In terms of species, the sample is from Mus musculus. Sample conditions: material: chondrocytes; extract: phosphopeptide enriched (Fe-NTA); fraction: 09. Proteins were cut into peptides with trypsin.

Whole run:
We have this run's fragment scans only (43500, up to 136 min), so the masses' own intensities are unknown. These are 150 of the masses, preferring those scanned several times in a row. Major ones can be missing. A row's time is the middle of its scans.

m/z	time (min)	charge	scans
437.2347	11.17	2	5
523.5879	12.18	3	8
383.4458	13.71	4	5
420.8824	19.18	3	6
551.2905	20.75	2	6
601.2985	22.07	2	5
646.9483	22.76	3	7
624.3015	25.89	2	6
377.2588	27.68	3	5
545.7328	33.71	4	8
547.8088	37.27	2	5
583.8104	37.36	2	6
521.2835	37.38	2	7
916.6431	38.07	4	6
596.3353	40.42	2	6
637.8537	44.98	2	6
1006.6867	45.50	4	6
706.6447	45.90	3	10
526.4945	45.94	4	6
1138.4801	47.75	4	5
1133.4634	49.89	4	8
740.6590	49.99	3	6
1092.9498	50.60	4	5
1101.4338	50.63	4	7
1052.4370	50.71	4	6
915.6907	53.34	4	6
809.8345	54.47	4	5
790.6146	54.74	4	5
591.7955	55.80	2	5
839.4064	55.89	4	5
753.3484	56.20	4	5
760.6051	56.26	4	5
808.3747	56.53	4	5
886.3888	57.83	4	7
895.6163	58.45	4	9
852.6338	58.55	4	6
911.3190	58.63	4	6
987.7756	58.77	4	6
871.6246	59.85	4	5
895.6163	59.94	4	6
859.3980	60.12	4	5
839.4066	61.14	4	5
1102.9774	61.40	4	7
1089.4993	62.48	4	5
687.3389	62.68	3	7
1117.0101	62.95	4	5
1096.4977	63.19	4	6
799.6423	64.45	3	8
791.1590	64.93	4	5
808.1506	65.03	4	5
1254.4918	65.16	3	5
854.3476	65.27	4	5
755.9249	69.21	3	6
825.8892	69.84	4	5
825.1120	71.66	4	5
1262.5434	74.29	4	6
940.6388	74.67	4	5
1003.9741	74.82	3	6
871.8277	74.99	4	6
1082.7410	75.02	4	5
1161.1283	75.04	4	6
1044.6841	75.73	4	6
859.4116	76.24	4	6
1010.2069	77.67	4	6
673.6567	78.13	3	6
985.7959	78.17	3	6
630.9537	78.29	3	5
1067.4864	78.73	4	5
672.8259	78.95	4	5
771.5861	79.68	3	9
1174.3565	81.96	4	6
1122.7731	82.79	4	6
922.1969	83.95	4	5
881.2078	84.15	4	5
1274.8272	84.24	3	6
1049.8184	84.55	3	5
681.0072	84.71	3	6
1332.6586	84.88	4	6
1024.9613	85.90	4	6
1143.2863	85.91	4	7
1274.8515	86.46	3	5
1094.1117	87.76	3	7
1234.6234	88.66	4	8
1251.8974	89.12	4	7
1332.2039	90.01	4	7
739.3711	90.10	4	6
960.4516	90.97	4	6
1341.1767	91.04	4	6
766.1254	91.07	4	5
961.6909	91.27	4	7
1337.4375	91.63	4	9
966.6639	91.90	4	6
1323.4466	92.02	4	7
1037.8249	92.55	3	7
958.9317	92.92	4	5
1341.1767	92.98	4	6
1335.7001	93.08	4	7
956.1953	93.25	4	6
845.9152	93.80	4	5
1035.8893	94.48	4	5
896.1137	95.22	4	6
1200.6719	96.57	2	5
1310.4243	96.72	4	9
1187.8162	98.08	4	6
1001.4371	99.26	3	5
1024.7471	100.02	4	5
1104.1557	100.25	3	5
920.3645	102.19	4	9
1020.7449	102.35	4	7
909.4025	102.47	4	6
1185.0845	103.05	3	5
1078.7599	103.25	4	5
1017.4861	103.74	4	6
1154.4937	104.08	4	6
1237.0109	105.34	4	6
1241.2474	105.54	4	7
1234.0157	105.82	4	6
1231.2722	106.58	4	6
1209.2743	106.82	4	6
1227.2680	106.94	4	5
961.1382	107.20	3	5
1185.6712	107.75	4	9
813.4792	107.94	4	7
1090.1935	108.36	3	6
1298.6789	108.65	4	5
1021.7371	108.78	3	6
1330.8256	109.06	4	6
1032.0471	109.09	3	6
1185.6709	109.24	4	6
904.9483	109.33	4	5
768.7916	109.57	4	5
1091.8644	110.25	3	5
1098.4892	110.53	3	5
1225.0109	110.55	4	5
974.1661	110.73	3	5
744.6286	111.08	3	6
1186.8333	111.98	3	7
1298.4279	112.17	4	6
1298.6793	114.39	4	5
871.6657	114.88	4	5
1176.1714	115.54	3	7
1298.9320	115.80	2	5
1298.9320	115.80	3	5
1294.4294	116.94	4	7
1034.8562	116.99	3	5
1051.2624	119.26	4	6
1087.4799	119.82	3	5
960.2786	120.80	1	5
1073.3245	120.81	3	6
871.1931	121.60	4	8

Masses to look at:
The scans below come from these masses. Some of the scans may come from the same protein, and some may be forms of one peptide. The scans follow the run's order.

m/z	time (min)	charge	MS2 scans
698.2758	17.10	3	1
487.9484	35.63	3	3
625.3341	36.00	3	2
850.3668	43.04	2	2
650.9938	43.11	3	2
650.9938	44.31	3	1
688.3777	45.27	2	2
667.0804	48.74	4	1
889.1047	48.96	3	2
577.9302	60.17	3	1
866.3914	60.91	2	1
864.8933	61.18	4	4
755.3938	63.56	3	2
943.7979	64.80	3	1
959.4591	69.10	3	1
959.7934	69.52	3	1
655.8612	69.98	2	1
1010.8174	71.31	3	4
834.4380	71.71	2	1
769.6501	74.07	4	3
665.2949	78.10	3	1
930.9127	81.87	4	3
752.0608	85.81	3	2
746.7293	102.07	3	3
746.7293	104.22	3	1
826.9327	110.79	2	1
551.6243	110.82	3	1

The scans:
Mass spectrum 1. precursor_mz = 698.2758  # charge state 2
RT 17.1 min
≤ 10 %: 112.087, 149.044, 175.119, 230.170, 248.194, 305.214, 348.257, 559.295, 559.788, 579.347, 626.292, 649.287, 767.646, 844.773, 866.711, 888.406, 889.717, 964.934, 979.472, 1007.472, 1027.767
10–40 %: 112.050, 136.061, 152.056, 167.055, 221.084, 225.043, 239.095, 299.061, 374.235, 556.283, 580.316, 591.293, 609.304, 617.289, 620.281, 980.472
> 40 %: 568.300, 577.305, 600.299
Ranked matches:
1. [TMTpro]-S[Phospho]HS[Phospho]PM[Oxidation]SNR [90%]
What each peak is: 112.09 is imm. R-NH3, 175.12 is y1, 305.21 is whole tag, 556.28 is y5-CH4SO, 620.28 is y5, 649.29 is prec-H3PO4^2

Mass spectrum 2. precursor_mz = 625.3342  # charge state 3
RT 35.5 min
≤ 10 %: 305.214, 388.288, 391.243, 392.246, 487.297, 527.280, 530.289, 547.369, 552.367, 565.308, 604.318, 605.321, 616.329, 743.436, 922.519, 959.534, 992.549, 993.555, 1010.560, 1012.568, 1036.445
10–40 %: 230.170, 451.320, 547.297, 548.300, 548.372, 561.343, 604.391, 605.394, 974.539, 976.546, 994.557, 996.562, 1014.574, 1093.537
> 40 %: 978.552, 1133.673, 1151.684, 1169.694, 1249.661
Ranked matches: no peptide assigned

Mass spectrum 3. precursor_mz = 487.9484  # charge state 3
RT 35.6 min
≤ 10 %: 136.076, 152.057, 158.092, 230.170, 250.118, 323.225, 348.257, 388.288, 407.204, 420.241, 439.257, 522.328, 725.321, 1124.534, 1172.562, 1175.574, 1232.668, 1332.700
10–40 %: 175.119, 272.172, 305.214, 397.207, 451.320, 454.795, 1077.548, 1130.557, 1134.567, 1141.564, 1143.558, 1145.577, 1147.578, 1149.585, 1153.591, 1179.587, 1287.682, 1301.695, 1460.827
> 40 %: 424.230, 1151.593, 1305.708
Ranked matches:
1. [TMTpro]-K[TMTpro]GNYSER [90%]
What each peak is: 136.08 is imm. Y, 158.09 is y1-NH3, 175.12 is y1, 305.21 is whole tag, 454.80 is b3^2, 725.32 is y6

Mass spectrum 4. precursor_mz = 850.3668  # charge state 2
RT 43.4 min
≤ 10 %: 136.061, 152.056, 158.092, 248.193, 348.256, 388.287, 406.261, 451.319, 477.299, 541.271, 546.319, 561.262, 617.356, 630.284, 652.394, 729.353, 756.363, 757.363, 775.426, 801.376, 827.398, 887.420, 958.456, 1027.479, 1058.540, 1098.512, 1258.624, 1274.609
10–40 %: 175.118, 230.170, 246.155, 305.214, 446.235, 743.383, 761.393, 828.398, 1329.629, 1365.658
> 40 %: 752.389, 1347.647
Ranked matches:
1. [TMTpro]-TAS[Phospho]AGTVS[Phospho]DAEAR [99%]
What each peak is: 158.09 is y1-NH3, 175.12 is y1, 246.16 is y2, 305.21 is whole tag, 406.26 is b1, 446.24 is y4, 477.30 is b2, 546.32 is b3-H3PO4, 561.26 is y5, 617.36 is b4-H3PO4, 630.28 is y6-H3PO4, 729.35 is y7-H3PO4, 775.43 is b6-H3PO4, 801.38 is prec-H3PO4^2, 887.42 is y9-H3PO4, 958.46 is y10-H3PO4

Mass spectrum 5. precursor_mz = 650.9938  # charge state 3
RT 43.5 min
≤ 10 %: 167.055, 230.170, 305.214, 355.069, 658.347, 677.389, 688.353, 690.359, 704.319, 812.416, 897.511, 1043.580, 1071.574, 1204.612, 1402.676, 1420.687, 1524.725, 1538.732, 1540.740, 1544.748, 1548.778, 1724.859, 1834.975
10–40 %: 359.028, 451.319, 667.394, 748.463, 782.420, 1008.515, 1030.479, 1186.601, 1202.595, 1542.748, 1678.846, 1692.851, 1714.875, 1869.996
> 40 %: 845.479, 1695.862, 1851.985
Ranked matches:
1. [TMTpro]-RESVS[Phospho]PEDSEK[TMTpro] [99%]
What each peak is: 305.21 is whole tag, 451.32 is y1, 667.39 is y3, 677.39 is b3, 782.42 is y4, 845.48 is b5-H3PO4, 1008.52 is y6, 1071.57 is b7-H3PO4, 1186.60 is b8-H3PO4, 1402.68 is b10-H3PO4

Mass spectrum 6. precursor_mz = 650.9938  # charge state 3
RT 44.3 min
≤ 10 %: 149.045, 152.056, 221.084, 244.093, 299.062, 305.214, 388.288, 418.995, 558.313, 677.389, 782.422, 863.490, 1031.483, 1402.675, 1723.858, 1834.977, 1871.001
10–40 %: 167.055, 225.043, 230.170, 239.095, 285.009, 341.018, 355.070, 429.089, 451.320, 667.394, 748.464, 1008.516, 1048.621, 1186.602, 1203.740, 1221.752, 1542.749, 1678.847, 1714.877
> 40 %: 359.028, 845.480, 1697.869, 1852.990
Same precursor as scan 5. The peaks in common include that scan's b3, y1, y3, y4 and y6.
Ranked matches:
1. [TMTpro]-RESVS[Phospho]PEDSEK[TMTpro] [99%]
What each peak is: 305.21 is whole tag, 451.32 is y1, 667.39 is y3, 677.39 is b3, 782.42 is y4, 845.48 is b5-H3PO4, 1008.52 is y6, 1186.60 is b8-H3PO4, 1402.68 is b10-H3PO4

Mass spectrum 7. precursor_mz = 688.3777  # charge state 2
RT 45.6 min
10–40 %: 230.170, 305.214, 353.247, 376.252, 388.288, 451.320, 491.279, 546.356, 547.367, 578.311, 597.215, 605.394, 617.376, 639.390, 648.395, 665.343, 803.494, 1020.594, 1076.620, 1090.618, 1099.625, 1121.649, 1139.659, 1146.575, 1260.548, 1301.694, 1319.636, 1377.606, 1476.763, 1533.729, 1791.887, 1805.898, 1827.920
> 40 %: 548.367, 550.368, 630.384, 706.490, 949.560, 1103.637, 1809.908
Ranked matches:
1. [TMTpro]-TS[Phospho]PTGPK[TMTpro] [80%]
2. [TMTpro]-T[Phospho]SPTGPK[TMTpro] [10%]
What each peak is (top candidate): 305.21 is whole tag, 451.32 is y1, 548.37 is y2, 605.39 is y3, 639.39 is prec-H3PO4^2, 803.49 is y5

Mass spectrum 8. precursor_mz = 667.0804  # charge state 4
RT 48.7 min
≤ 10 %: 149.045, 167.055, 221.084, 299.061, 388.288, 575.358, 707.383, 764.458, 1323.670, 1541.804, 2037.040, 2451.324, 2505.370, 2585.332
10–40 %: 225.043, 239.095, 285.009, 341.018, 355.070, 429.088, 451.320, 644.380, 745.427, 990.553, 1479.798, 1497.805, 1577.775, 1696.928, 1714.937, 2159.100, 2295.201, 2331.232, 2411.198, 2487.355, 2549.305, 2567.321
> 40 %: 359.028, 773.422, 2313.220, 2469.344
Ranked matches:
1. [TMTpro]-RNS[Phospho]EPAEGLRT[Phospho]PEGQQK[TMTpro] [90%]
What each peak is: 451.32 is y1, 575.36 is b2, 644.38 is b3-H3PO4, 764.46 is y4, 773.42 is b4-H3PO4, 990.55 is y6, 1577.78 is b11-H3PO4, 1696.93 is y13-H3PO4

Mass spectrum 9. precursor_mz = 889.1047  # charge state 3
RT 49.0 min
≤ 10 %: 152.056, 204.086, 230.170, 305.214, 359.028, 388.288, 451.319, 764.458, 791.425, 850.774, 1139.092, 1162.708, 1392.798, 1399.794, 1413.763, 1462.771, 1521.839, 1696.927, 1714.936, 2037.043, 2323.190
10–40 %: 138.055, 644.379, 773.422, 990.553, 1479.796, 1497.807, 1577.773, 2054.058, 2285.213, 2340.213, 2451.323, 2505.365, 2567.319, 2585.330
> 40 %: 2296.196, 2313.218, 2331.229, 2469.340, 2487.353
The same neutral mass as scan 8, in a different charge state and at about the same time. The peaks in common include that scan's y1, y4 and y6.
Ranked matches:
1. [TMTpro]-RNS[Phospho]EPAEGLRT[Phospho]PEGQQK[TMTpro] [90%]
What each peak is: 305.21 is whole tag, 451.32 is y1, 644.38 is b3-H3PO4, 764.46 is y4, 773.42 is b4-H3PO4, 990.55 is y6, 1399.79 is y10-H3PO4, 1577.77 is b11-H3PO4, 1696.93 is y13-H3PO4

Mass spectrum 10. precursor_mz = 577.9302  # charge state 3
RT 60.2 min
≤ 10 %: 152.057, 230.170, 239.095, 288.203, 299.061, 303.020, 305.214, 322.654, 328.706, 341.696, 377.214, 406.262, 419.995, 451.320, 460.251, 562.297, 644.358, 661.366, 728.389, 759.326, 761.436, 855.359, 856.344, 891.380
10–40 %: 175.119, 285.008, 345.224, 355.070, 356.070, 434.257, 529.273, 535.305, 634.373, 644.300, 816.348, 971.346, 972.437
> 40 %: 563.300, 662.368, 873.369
Ranked matches:
1. [TMTpro]-EEVVGGDDS[Phospho]DGLR [99%]
What each peak is: 175.12 is y1, 288.20 is y2, 305.21 is whole tag, 322.65 is y6-H3PO4^2, 345.22 is y3, 406.26 is a1, 434.26 is b1, 460.25 is y4, 529.27 is y5-H3PO4, 535.31 is a2, 563.30 is b2, 634.37 is a3, 644.30 is y6-H3PO4, 644.36 is b3-H2O, 662.37 is b3, 759.33 is y7-H3PO4, 761.44 is b4, 816.35 is y8-H3PO4, 873.37 is y9-H3PO4, 971.35 is y9, 972.44 is y10-H3PO4

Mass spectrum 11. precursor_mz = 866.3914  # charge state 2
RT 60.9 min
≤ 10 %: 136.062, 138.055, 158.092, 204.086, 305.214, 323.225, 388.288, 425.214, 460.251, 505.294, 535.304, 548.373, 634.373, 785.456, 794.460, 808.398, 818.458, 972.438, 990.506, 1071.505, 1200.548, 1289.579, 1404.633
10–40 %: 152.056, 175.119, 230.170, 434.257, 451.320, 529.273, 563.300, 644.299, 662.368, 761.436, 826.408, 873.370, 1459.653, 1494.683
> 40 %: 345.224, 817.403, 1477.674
The same neutral mass as scan 10, in a different charge state. Recurring here: scan 10's b1, b2, b3, b4, y1, y3 and y4.
Ranked matches:
1. [TMTpro]-EEVVGGDDS[Phospho]DGLR [99%]
What each peak is: 158.09 is y1-NH3, 175.12 is y1, 305.21 is whole tag, 345.22 is y3, 434.26 is b1, 460.25 is y4, 529.27 is y5-H3PO4, 535.30 is a2, 563.30 is b2, 634.37 is a3, 644.30 is y6-H3PO4, 662.37 is b3, 761.44 is b4, 817.40 is prec-H3PO4^2, 818.46 is b5, 873.37 is y9-H3PO4, 972.44 is y10-H3PO4, 990.51 is b7, 1071.51 is y11-H3PO4, 1200.55 is y12-H3PO4, 1289.58 is b10-H3PO4

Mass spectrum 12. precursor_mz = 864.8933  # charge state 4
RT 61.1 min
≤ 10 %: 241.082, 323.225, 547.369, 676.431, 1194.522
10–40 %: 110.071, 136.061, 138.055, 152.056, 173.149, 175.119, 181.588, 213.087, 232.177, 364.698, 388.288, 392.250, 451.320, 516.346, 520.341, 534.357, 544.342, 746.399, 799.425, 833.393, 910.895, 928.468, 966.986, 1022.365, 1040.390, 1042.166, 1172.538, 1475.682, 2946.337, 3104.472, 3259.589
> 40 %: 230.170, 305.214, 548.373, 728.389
Ranked matches: not identified

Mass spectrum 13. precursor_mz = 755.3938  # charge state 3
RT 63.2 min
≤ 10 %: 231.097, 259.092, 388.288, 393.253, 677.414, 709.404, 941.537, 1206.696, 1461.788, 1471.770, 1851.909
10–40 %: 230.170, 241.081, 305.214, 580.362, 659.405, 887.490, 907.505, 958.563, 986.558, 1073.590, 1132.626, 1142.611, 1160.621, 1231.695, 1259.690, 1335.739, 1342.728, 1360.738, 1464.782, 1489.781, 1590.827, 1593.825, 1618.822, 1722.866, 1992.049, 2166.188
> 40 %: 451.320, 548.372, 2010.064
Ranked matches:
1. [TMTpro]-EREVSVS[Phospho]SVTEEPK[TMTpro] [40%]
2. [TMTpro]-EREVSVSS[Phospho]VTEEPK[TMTpro] [35%]
3. [TMTpro]-EREVS[Phospho]VSSVTEEPK[TMTpro] [25%]
What each peak is (top candidate): 231.10 is internal-TE, 241.08 is internal-EE-H2O, 259.09 is internal-EE, 305.21 is whole tag, 451.32 is y1, 548.37 is y2, 659.41 is y3-H2O, 677.41 is y3, 887.49 is b5-H2O, 907.51 is y5, 986.56 is b6-H2O, 1073.59 is b7-H3PO4, 1160.62 is b8-H3PO4, 1259.69 is b9-H3PO4, 1360.74 is b10-H3PO4, 1489.78 is b11-H3PO4, 1618.82 is b12-H3PO4

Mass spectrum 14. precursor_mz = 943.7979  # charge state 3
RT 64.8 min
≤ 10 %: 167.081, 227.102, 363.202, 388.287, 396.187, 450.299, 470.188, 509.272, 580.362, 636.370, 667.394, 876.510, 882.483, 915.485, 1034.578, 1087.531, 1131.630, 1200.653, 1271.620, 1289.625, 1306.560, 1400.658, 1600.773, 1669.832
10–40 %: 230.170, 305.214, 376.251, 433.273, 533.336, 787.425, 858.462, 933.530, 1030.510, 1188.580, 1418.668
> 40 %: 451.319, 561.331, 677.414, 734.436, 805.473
Ranked matches:
1. [TMTpro]-AGQPEAGDGTTEIS[Phospho]PTGAAGPEK[TMTpro] [99%]
What each peak is: 227.10 is internal-PE, 305.21 is whole tag, 376.25 is b1, 433.27 is b2, 451.32 is y1, 470.19 is internal-PEAGD, 533.34 is a3, 561.33 is b3, 580.36 is y2, 677.41 is y3, 734.44 is y4, 787.43 is b5, 805.47 is y5, 858.46 is b6, 876.51 is y6, 915.49 is b7, 933.53 is y7, 1030.51 is b8, 1034.58 is y8, 1087.53 is b9, 1131.63 is y9, 1188.58 is b10, 1200.65 is y10-H3PO4, 1271.62 is b11-H2O, 1289.63 is b11, 1400.66 is b12-H2O, 1418.67 is b12, 1600.77 is b14-H3PO4

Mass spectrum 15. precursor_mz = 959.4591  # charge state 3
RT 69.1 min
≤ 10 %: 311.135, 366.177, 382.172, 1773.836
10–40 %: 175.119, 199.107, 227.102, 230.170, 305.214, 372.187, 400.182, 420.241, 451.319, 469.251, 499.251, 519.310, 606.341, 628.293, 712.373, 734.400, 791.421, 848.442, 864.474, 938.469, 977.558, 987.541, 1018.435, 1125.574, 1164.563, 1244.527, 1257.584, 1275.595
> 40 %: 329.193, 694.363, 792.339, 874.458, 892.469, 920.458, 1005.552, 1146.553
Ranked matches:
1. [TMTpro]-DVSQGTLPSSGAVEPEPEPQGT[Phospho]PGR [99%]
What each peak is: 175.12 is y1, 199.11 is internal-EP-CO, 227.10 is internal-EP, 305.21 is whole tag, 329.19 is y3, 372.19 is internal-VSQG, 400.18 is internal-PSSGA, 420.24 is b1, 469.25 is y5-H3PO4, 499.25 is internal-PSSGAV, 519.31 is b2, 606.34 is b3, 694.36 is y7-H3PO4, 734.40 is b4, 791.42 is b5, 792.34 is y7, 864.47 is a6, 874.46 is b6-H2O, 892.47 is b6, 920.46 is y9-H3PO4, 977.56 is a7, 987.54 is b7-H2O, 1005.55 is b7, 1018.44 is y9, 1146.55 is y11-H3PO4, 1244.53 is y11, 1275.60 is y12-H3PO4, 1773.84 is y18-H3PO4

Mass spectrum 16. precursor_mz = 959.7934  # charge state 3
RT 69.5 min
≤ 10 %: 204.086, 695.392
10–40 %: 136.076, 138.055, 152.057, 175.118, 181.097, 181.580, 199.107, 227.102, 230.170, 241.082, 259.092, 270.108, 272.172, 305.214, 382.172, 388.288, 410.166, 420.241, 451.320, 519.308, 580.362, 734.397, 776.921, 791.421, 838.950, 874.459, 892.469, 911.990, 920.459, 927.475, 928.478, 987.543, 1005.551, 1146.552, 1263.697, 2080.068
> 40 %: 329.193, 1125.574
Ranked matches:
1. [TMTpro]-DVSQGTLPSSGAVEPEPEPQGT[Phospho]PGR picked at isotope +1 [90%]
What each peak is: 175.12 is y1, 305.21 is whole tag, 329.19 is y3, 420.24 is b1, 519.31 is b2, 734.40 is b4, 791.42 is b5, 874.46 is b6-H2O, 892.47 is b6, 920.46 is y9-H3PO4, 987.54 is b7-H2O, 1005.55 is b7, 1146.55 is y11-H3PO4

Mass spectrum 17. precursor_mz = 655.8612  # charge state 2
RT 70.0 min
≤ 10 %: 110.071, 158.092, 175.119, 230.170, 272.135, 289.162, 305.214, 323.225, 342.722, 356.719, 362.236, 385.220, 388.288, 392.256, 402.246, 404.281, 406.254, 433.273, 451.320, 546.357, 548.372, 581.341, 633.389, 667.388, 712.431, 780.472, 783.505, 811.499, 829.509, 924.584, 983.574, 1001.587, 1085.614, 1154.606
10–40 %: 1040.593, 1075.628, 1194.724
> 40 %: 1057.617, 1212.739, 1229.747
Ranked matches:
1. [TMTpro]-GAIS[Phospho]PVLNR [90%]
What each peak is: 158.09 is y1-NH3, 175.12 is y1, 272.14 is y2-NH3, 289.16 is y2, 305.21 is whole tag, 362.24 is b1, 385.22 is y3-NH3, 402.25 is y3, 433.27 is b2, 546.36 is b3, 581.34 is y5-NH3, 667.39 is y6-H3PO4, 712.43 is b5-H3PO4, 780.47 is y7-H3PO4, 811.50 is b6-H3PO4, 924.58 is b7-H3PO4

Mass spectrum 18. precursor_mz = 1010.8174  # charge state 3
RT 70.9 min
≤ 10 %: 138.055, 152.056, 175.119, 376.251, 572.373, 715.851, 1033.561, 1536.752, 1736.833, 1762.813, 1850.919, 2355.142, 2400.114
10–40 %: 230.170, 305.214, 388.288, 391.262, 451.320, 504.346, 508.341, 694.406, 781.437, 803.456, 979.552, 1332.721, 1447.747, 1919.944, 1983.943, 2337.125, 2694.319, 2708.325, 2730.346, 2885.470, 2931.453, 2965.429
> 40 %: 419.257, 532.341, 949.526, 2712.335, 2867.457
Ranked matches:
1. [TMTpro]-NLPSSM[Oxidation]FVSSDDASRS[Phospho]PASGEGK[TMTpro] [85%]
2. [TMTpro]-NLPSSM[Oxidation]FVSSDDAS[Phospho]RSPASGEGK[TMTpro] [10%]
What each peak is (top candidate): 305.21 is whole tag, 391.26 is a1, 419.26 is b1, 451.32 is y1, 504.35 is a2, 508.34 is y2, 532.34 is b2, 694.41 is y4, 715.85 is y11^2, 781.44 is y5, 803.46 is b5, 949.53 is y7, 1033.56 is b7-CH4SO, 1332.72 is y11-H3PO4, 1447.75 is y12-H3PO4, 1536.75 is b12-CH4SO, 1736.83 is y15-H3PO4, 1850.92 is b15-CH4SO, 1983.94 is b16-H3PO4

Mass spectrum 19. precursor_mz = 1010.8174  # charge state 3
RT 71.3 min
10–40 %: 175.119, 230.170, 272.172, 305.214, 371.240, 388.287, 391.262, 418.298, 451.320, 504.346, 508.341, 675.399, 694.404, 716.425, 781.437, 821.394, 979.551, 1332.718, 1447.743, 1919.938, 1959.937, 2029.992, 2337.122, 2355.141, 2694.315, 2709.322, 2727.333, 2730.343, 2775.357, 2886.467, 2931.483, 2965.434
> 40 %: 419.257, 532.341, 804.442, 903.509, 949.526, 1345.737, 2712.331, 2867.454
The same precursor as scan 18 and at about the same time. Shared peaks include that scan's b1, b2, y1, y2, y4, y5 and y7.
Ranked matches:
1. [TMTpro]-NLPSSM[Oxidation]FVSSDDASRS[Phospho]PASGEGK[TMTpro] [80%]
2. [TMTpro]-NLPSSM[Oxidation]FVSSDDAS[Phospho]RSPASGEGK[TMTpro] [5%]
What each peak is (top candidate): 305.21 is whole tag, 391.26 is a1, 419.26 is b1, 451.32 is y1, 504.35 is a2, 508.34 is y2, 532.34 is b2, 694.40 is y4, 716.43 is b4, 781.44 is y5, 949.53 is y7, 1332.72 is y11-H3PO4, 1447.74 is y12-H3PO4

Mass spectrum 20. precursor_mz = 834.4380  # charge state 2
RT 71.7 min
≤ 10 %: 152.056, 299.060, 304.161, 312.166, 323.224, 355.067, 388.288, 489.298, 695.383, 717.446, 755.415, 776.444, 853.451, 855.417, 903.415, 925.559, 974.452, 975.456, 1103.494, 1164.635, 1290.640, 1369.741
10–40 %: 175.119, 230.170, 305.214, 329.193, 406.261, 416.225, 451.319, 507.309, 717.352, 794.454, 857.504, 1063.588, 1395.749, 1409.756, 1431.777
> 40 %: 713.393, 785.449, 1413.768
Ranked matches:
1. [TMTpro]-TTPLAS[Phospho]PSLSPGR [99%]
What each peak is: 175.12 is y1, 305.21 is whole tag, 312.17 is y3-NH3, 329.19 is y3, 406.26 is b1, 416.23 is y4, 489.30 is b2-H2O, 507.31 is b2, 695.38 is y7-H2O, 713.39 is y7, 717.45 is b4, 785.45 is prec-H3PO4^2, 853.45 is y9-H3PO4, 857.50 is b6-H3PO4, 1063.59 is y11-H3PO4, 1164.64 is y12-H3PO4

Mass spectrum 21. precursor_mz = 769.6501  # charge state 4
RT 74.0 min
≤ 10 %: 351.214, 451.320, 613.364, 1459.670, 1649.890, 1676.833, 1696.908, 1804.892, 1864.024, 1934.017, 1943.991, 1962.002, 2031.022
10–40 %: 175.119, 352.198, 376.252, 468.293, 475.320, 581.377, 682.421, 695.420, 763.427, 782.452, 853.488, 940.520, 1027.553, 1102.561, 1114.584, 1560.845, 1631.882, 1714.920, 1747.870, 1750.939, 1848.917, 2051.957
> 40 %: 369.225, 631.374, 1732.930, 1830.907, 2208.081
Ranked matches:
1. [TMTpro]-AVSS[Phospho]PPTSPRPGSAATISSSASNIVPPR [70%]
2. [TMTpro]-AVS[Phospho]SPPTSPRPGSAATISSSASNIVPPR [20%]
What each peak is (top candidate): 175.12 is y1, 351.21 is y3-H2O, 352.20 is y3-NH3, 369.23 is y3, 376.25 is b1, 468.29 is y4, 475.32 is b2, 581.38 is y5, 631.37 is b4-H3PO4, 695.42 is y6, 782.45 is y7, 853.49 is y8, 940.52 is y9, 1027.55 is y10, 1114.58 is y11, 1649.89 is b15-H3PO4, 1676.83 is b14, 1747.87 is b15, 1750.94 is b16-H3PO4, 1830.91 is b16-H2O, 1848.92 is b16, 1864.02 is b17-H3PO4, 1934.02 is a17, 1943.99 is b17-H2O, 1962.00 is b17, 2031.02 is b18-H2O

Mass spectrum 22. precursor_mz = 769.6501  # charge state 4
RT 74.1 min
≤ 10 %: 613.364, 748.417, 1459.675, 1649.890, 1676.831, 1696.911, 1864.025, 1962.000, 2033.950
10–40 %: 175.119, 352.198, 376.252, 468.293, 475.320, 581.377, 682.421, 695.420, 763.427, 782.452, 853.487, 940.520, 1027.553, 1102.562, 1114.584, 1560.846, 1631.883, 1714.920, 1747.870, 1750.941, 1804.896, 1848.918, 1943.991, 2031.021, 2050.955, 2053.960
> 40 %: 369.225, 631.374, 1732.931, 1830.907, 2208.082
Ranked matches:
1. [TMTpro]-AVSS[Phospho]PPTSPRPGSAATISSSASNIVPPR [70%]
2. [TMTpro]-AVS[Phospho]SPPTSPRPGSAATISSSASNIVPPR [20%]
What each peak is (top candidate): 175.12 is y1, 352.20 is y3-NH3, 369.23 is y3, 376.25 is b1, 468.29 is y4, 475.32 is b2, 581.38 is y5, 631.37 is b4-H3PO4, 695.42 is y6, 782.45 is y7, 853.49 is y8, 940.52 is y9, 1027.55 is y10, 1114.58 is y11, 1649.89 is b15-H3PO4, 1676.83 is b14, 1747.87 is b15, 1750.94 is b16-H3PO4, 1830.91 is b16-H2O, 1848.92 is b16, 1864.03 is b17-H3PO4, 1943.99 is b17-H2O, 1962.00 is b17, 2031.02 is b18-H2O

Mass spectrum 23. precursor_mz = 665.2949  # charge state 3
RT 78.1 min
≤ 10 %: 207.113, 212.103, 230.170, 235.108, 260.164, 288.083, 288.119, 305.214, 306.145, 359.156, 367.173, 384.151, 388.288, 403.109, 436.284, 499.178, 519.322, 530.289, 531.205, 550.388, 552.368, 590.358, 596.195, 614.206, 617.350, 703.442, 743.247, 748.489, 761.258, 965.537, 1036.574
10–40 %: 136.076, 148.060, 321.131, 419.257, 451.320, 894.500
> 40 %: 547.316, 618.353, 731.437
Ranked matches:
1. [TMTpro]-NQAIYAAVDDGDAS[Phospho]AE [99%]
What each peak is: 136.08 is imm. Y, 148.06 is y1, 207.11 is internal-YA-CO, 235.11 is internal-YA, 288.08 is internal-DDG, 288.12 is y3-H3PO4, 305.21 is whole tag, 306.15 is internal-YAA, 359.16 is y4-H3PO4, 403.11 is internal-DDGD, 419.26 is b1, 519.32 is a2, 530.29 is b2-NH3, 531.21 is y6-H3PO4, 547.32 is b2, 590.36 is a3, 618.35 is b3, 703.44 is a4, 731.44 is b4, 761.26 is y8-H3PO4, 894.50 is b5, 965.54 is b6, 1036.57 is b7

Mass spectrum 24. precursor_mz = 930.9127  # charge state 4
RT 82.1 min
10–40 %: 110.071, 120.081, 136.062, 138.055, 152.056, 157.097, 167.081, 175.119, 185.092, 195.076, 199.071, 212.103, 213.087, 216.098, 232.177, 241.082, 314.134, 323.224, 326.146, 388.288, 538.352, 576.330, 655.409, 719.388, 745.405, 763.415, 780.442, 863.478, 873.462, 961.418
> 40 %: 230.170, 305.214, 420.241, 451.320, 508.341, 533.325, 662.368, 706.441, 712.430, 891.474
Ranked matches: unknown

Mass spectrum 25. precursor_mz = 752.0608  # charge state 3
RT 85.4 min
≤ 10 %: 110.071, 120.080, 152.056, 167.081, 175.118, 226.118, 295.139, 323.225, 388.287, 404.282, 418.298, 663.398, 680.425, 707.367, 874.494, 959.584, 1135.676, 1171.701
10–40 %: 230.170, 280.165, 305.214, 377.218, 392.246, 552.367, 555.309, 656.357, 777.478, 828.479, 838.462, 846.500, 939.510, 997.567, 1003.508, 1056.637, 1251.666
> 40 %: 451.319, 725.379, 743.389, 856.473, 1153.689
Ranked matches:
1. [TMTpro]-SYTSLM[Oxidation]PPLS[Phospho]PQTK[TMTpro] [99%]
What each peak is: 226.12 is internal-PQ, 305.21 is whole tag, 392.25 is b1, 451.32 is y1, 552.37 is y2, 555.31 is b2, 656.36 is b3, 663.40 is y3-NH3, 680.43 is y3, 725.38 is b4-H2O, 743.39 is b4, 777.48 is y4, 828.48 is a5, 838.46 is b5-H2O, 846.50 is y5-H3PO4, 856.47 is b5, 939.51 is b6-CH4SO, 959.58 is y6-H3PO4, 1003.51 is b6, 1056.64 is y7-H3PO4, 1153.69 is y8-H3PO4, 1251.67 is y8

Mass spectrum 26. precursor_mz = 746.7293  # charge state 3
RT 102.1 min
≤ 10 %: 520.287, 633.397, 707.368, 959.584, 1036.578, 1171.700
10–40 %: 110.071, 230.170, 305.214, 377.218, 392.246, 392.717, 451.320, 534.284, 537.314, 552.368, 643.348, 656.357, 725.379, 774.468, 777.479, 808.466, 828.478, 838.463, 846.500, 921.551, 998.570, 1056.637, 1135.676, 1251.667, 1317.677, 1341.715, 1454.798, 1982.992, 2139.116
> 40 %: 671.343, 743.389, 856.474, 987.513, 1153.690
Against scan 25, this peptide measures about 15.99 Da lighter. The peaks in common include scan 25's b1, b3, b4, b5, y1, y2, y4 and y8. Shifted by that mass: that scan's b6 to 987.51.
Ranked matches:
1. [TMTpro]-SYTSLMPPLS[Phospho]PQTK[TMTpro] [99%]
What each peak is: 305.21 is whole tag, 392.25 is b1, 451.32 is y1, 552.37 is y2, 656.36 is b3, 725.38 is b4-H2O, 743.39 is b4, 777.48 is y4, 828.48 is a5, 838.46 is b5-H2O, 846.50 is y5-H3PO4, 856.47 is b5, 959.58 is y6-H3PO4, 987.51 is b6, 1056.64 is y7-H3PO4, 1153.69 is y8-H3PO4, 1251.67 is y8
Probably mixed in: [TMTpro]-DNHLLGTFDLTGIPPAPR/3 at m/z 746.75, with 534.28 is b2, 537.31 is y5, 671.34 is b3, 808.47 is y8, 921.55 is y9, 1036.58 is y10, 1317.68 is b9, 1341.72 is y13, 1454.80 is y14

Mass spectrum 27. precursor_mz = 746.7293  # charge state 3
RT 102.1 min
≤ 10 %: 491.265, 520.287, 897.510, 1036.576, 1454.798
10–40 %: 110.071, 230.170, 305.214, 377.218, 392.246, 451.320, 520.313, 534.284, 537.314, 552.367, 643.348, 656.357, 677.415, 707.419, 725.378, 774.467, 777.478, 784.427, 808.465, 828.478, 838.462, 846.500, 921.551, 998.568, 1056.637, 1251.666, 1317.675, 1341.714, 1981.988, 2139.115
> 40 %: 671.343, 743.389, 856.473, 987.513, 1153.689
The same precursor as scan 26 and at about the same time. Shared peaks include that scan's b3, b4, b5, b6, y1, y2, y4 and y8.
Ranked matches:
1. [TMTpro]-SYTSLMPPLS[Phospho]PQTK[TMTpro] [99%]
What each peak is: 305.21 is whole tag, 392.25 is b1, 451.32 is y1, 552.37 is y2, 656.36 is b3, 725.38 is b4-H2O, 743.39 is b4, 777.48 is y4, 828.48 is a5, 838.46 is b5-H2O, 846.50 is y5-H3PO4, 856.47 is b5, 987.51 is b6, 1056.64 is y7-H3PO4, 1153.69 is y8-H3PO4, 1251.67 is y8
Probably mixed in: [TMTpro]-DNHLLGTFDLTGIPPAPR/3 at m/z 746.75, with 534.28 is b2, 537.31 is y5, 671.34 is b3, 707.42 is y7, 784.43 is b4, 808.47 is y8, 897.51 is b5, 921.55 is y9, 1036.58 is y10, 1317.68 is b9, 1341.71 is y13, 1454.80 is y14

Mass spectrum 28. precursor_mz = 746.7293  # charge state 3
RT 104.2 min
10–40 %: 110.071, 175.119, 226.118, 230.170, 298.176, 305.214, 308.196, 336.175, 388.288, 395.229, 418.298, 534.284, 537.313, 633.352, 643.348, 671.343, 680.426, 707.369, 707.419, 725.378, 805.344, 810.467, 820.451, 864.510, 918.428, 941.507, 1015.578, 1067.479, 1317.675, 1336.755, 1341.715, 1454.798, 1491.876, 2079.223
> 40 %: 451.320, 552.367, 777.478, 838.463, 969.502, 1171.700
Ranked matches:
1. [TMTpro]-SYT[Phospho]SLMPPLSPQTK[TMTpro] [45%]
2. [TMTpro]-S[Phospho]YTSLMPPLSPQTK[TMTpro] [45%]
3. [TMTpro]-SYTS[Phospho]LMPPLSPQTK[TMTpro] [10%]
What each peak is (top candidate): 226.12 is internal-PQ, 298.18 is internal-PLS, 305.21 is whole tag, 308.20 is internal-PPL, 395.23 is internal-PPLS, 451.32 is y1, 552.37 is y2, 680.43 is y3, 725.38 is b4-H3PO4, 777.48 is y4, 805.34 is b4-H2O, 838.46 is b5-H3PO4, 864.51 is y5, 918.43 is b5-H2O, 969.50 is b6-H3PO4, 1067.48 is b6, 1171.70 is y8

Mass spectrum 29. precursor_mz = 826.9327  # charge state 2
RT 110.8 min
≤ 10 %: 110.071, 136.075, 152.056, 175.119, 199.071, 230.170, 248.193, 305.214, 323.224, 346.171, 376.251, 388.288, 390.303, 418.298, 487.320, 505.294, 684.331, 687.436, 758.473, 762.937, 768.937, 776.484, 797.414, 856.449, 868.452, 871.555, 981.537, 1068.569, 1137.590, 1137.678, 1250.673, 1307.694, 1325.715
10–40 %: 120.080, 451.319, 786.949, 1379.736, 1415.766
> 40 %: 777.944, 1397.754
Ranked matches:
1. [TMTpro]-LS[Phospho]SLALSSFSTR [98%]
What each peak is: 120.08 is imm. F, 175.12 is y1, 305.21 is whole tag, 346.17 is y3-NH3, 390.30 is a1, 418.30 is b1, 487.32 is b2-H3PO4, 684.33 is y6, 687.44 is b4-H3PO4, 758.47 is b5-H3PO4, 777.94 is prec-H3PO4^2, 797.41 is y7, 856.45 is b5, 868.45 is y8, 871.56 is b6-H3PO4, 981.54 is y9, 1068.57 is y10, 1137.59 is y11-H3PO4

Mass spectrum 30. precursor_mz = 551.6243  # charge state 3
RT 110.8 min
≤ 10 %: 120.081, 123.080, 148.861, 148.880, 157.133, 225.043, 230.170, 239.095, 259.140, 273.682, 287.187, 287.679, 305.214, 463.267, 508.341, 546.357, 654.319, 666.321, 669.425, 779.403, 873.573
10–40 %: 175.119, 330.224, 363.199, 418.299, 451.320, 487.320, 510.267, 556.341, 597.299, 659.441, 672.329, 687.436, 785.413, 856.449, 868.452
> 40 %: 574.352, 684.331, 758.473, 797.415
Same neutral mass as scan 29, in a different charge state and at about the same time. Recurring here: that scan's b1, b5, y1, y6, y7 and y8.
Ranked matches:
1. [TMTpro]-LS[Phospho]SLALSSFSTR [90%]
2. [TMTpro]-LSS[Phospho]LALSSFSTR [10%]
What each peak is (top candidate): 120.08 is imm. F, 175.12 is y1, 259.14 is y2-NH3, 305.21 is whole tag, 363.20 is y3, 418.30 is b1, 487.32 is b2-H3PO4, 510.27 is y4, 574.35 is b3-H3PO4, 597.30 is y5, 654.32 is b3-H2O, 666.32 is y6-H2O, 672.33 is b3, 684.33 is y6, 687.44 is b4-H3PO4, 758.47 is b5-H3PO4, 779.40 is y7-H2O, 785.41 is b4, 797.42 is y7, 856.45 is b5, 868.45 is y8

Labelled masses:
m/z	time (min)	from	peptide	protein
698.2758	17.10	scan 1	[TMTpro]-S[Phospho]HS[Phospho]PM[Oxidation]SNR	Tra2a
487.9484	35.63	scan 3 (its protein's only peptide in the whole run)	[TMTpro]-K[TMTpro]GNYSER	H2ac4 (or a close relative) (rests on one peptide)
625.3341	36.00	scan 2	not assigned	-
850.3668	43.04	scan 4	[TMTpro]-TAS[Phospho]AGTVS[Phospho]DAEAR	Raph1
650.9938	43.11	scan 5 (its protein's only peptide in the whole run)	[TMTpro]-RESVS[Phospho]PEDSEK[TMTpro]	Rfc1 (rests on one peptide)
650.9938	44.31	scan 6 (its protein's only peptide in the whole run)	[TMTpro]-RESVS[Phospho]PEDSEK[TMTpro]	Rfc1 (rests on one peptide)
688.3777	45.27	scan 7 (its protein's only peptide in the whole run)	[TMTpro]-TS[Phospho]PTGPK[TMTpro] (site uncertain)	Mapre3 (rests on one peptide)
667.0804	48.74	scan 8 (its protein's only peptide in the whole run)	[TMTpro]-RNS[Phospho]EPAEGLRT[Phospho]PEGQQK[TMTpro]	Daxx (rests on one peptide)
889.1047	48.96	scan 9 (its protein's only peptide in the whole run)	[TMTpro]-RNS[Phospho]EPAEGLRT[Phospho]PEGQQK[TMTpro]	Daxx (rests on one peptide)
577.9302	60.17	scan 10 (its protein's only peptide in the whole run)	[TMTpro]-EEVVGGDDS[Phospho]DGLR	Yy1 (rests on one peptide)
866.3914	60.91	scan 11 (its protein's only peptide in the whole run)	[TMTpro]-EEVVGGDDS[Phospho]DGLR	Yy1 (rests on one peptide)
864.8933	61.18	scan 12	not assigned	-
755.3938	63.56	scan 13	[TMTpro]-EREVSVS[Phospho]SVTEEPK[TMTpro] (site uncertain)	Ahctf1
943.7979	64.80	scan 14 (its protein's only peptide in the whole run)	[TMTpro]-AGQPEAGDGTTEIS[Phospho]PTGAAGPEK[TMTpro]	Nop53 (rests on one peptide)
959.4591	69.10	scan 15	[TMTpro]-DVSQGTLPSSGAVEPEPEPQGT[Phospho]PGR	Ahctf1
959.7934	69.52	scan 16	[TMTpro]-DVSQGTLPSSGAVEPEPEPQGT[Phospho]PGR picked at isotope +1	Ahctf1
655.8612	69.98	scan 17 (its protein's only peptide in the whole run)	[TMTpro]-GAIS[Phospho]PVLNR	Pdzd8 (rests on one peptide)
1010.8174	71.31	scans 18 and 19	[TMTpro]-NLPSSM[Oxidation]FVSSDDASRS[Phospho]PASGEGK[TMTpro] (site uncertain)	Dbr1
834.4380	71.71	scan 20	[TMTpro]-TTPLAS[Phospho]PSLSPGR	Ahctf1
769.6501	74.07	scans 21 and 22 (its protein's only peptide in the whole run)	[TMTpro]-AVSS[Phospho]PPTSPRPGSAATISSSASNIVPPR (site uncertain)	Srp72 (rests on one peptide)
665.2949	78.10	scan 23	[TMTpro]-NQAIYAAVDDGDAS[Phospho]AE	Dbr1
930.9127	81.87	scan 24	not assigned	-
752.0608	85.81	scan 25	[TMTpro]-SYTSLM[Oxidation]PPLS[Phospho]PQTK[TMTpro]	Raph1
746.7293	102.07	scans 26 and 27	[TMTpro]-SYTSLMPPLS[Phospho]PQTK[TMTpro]	Raph1
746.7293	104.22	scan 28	[TMTpro]-SYT[Phospho]SLMPPLSPQTK[TMTpro] (site uncertain)	Raph1
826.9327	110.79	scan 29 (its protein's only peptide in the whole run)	[TMTpro]-LS[Phospho]SLALSSFSTR	Atp8b2 (rests on one peptide)
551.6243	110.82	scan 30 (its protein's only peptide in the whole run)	[TMTpro]-LS[Phospho]SLALSSFSTR (site uncertain)	Atp8b2 (rests on one peptide)

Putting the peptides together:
- Scans 4, 25, 26, 27 and 28: 2 peptides of Ras association (RalGDS/AF-6) and pleckstrin homology domains 1 (Raph1, F2Z3U3). These scans cover residues 190-202 and 602-615 of its 1266 residues.
- Scans 13, 15, 16 and 20: 3 peptides of Protein ELYS (Ahctf1, Q8CJF7). These scans cover residues 1209-1221, 1803-1827 and 1924-1937 of its 2243 residues.
- Scans 18, 19 and 23: 2 peptides of Lariat debranching enzyme (Dbr1, Q923B1). These scans cover residues 476-498 and 535-550 of its 550 residues.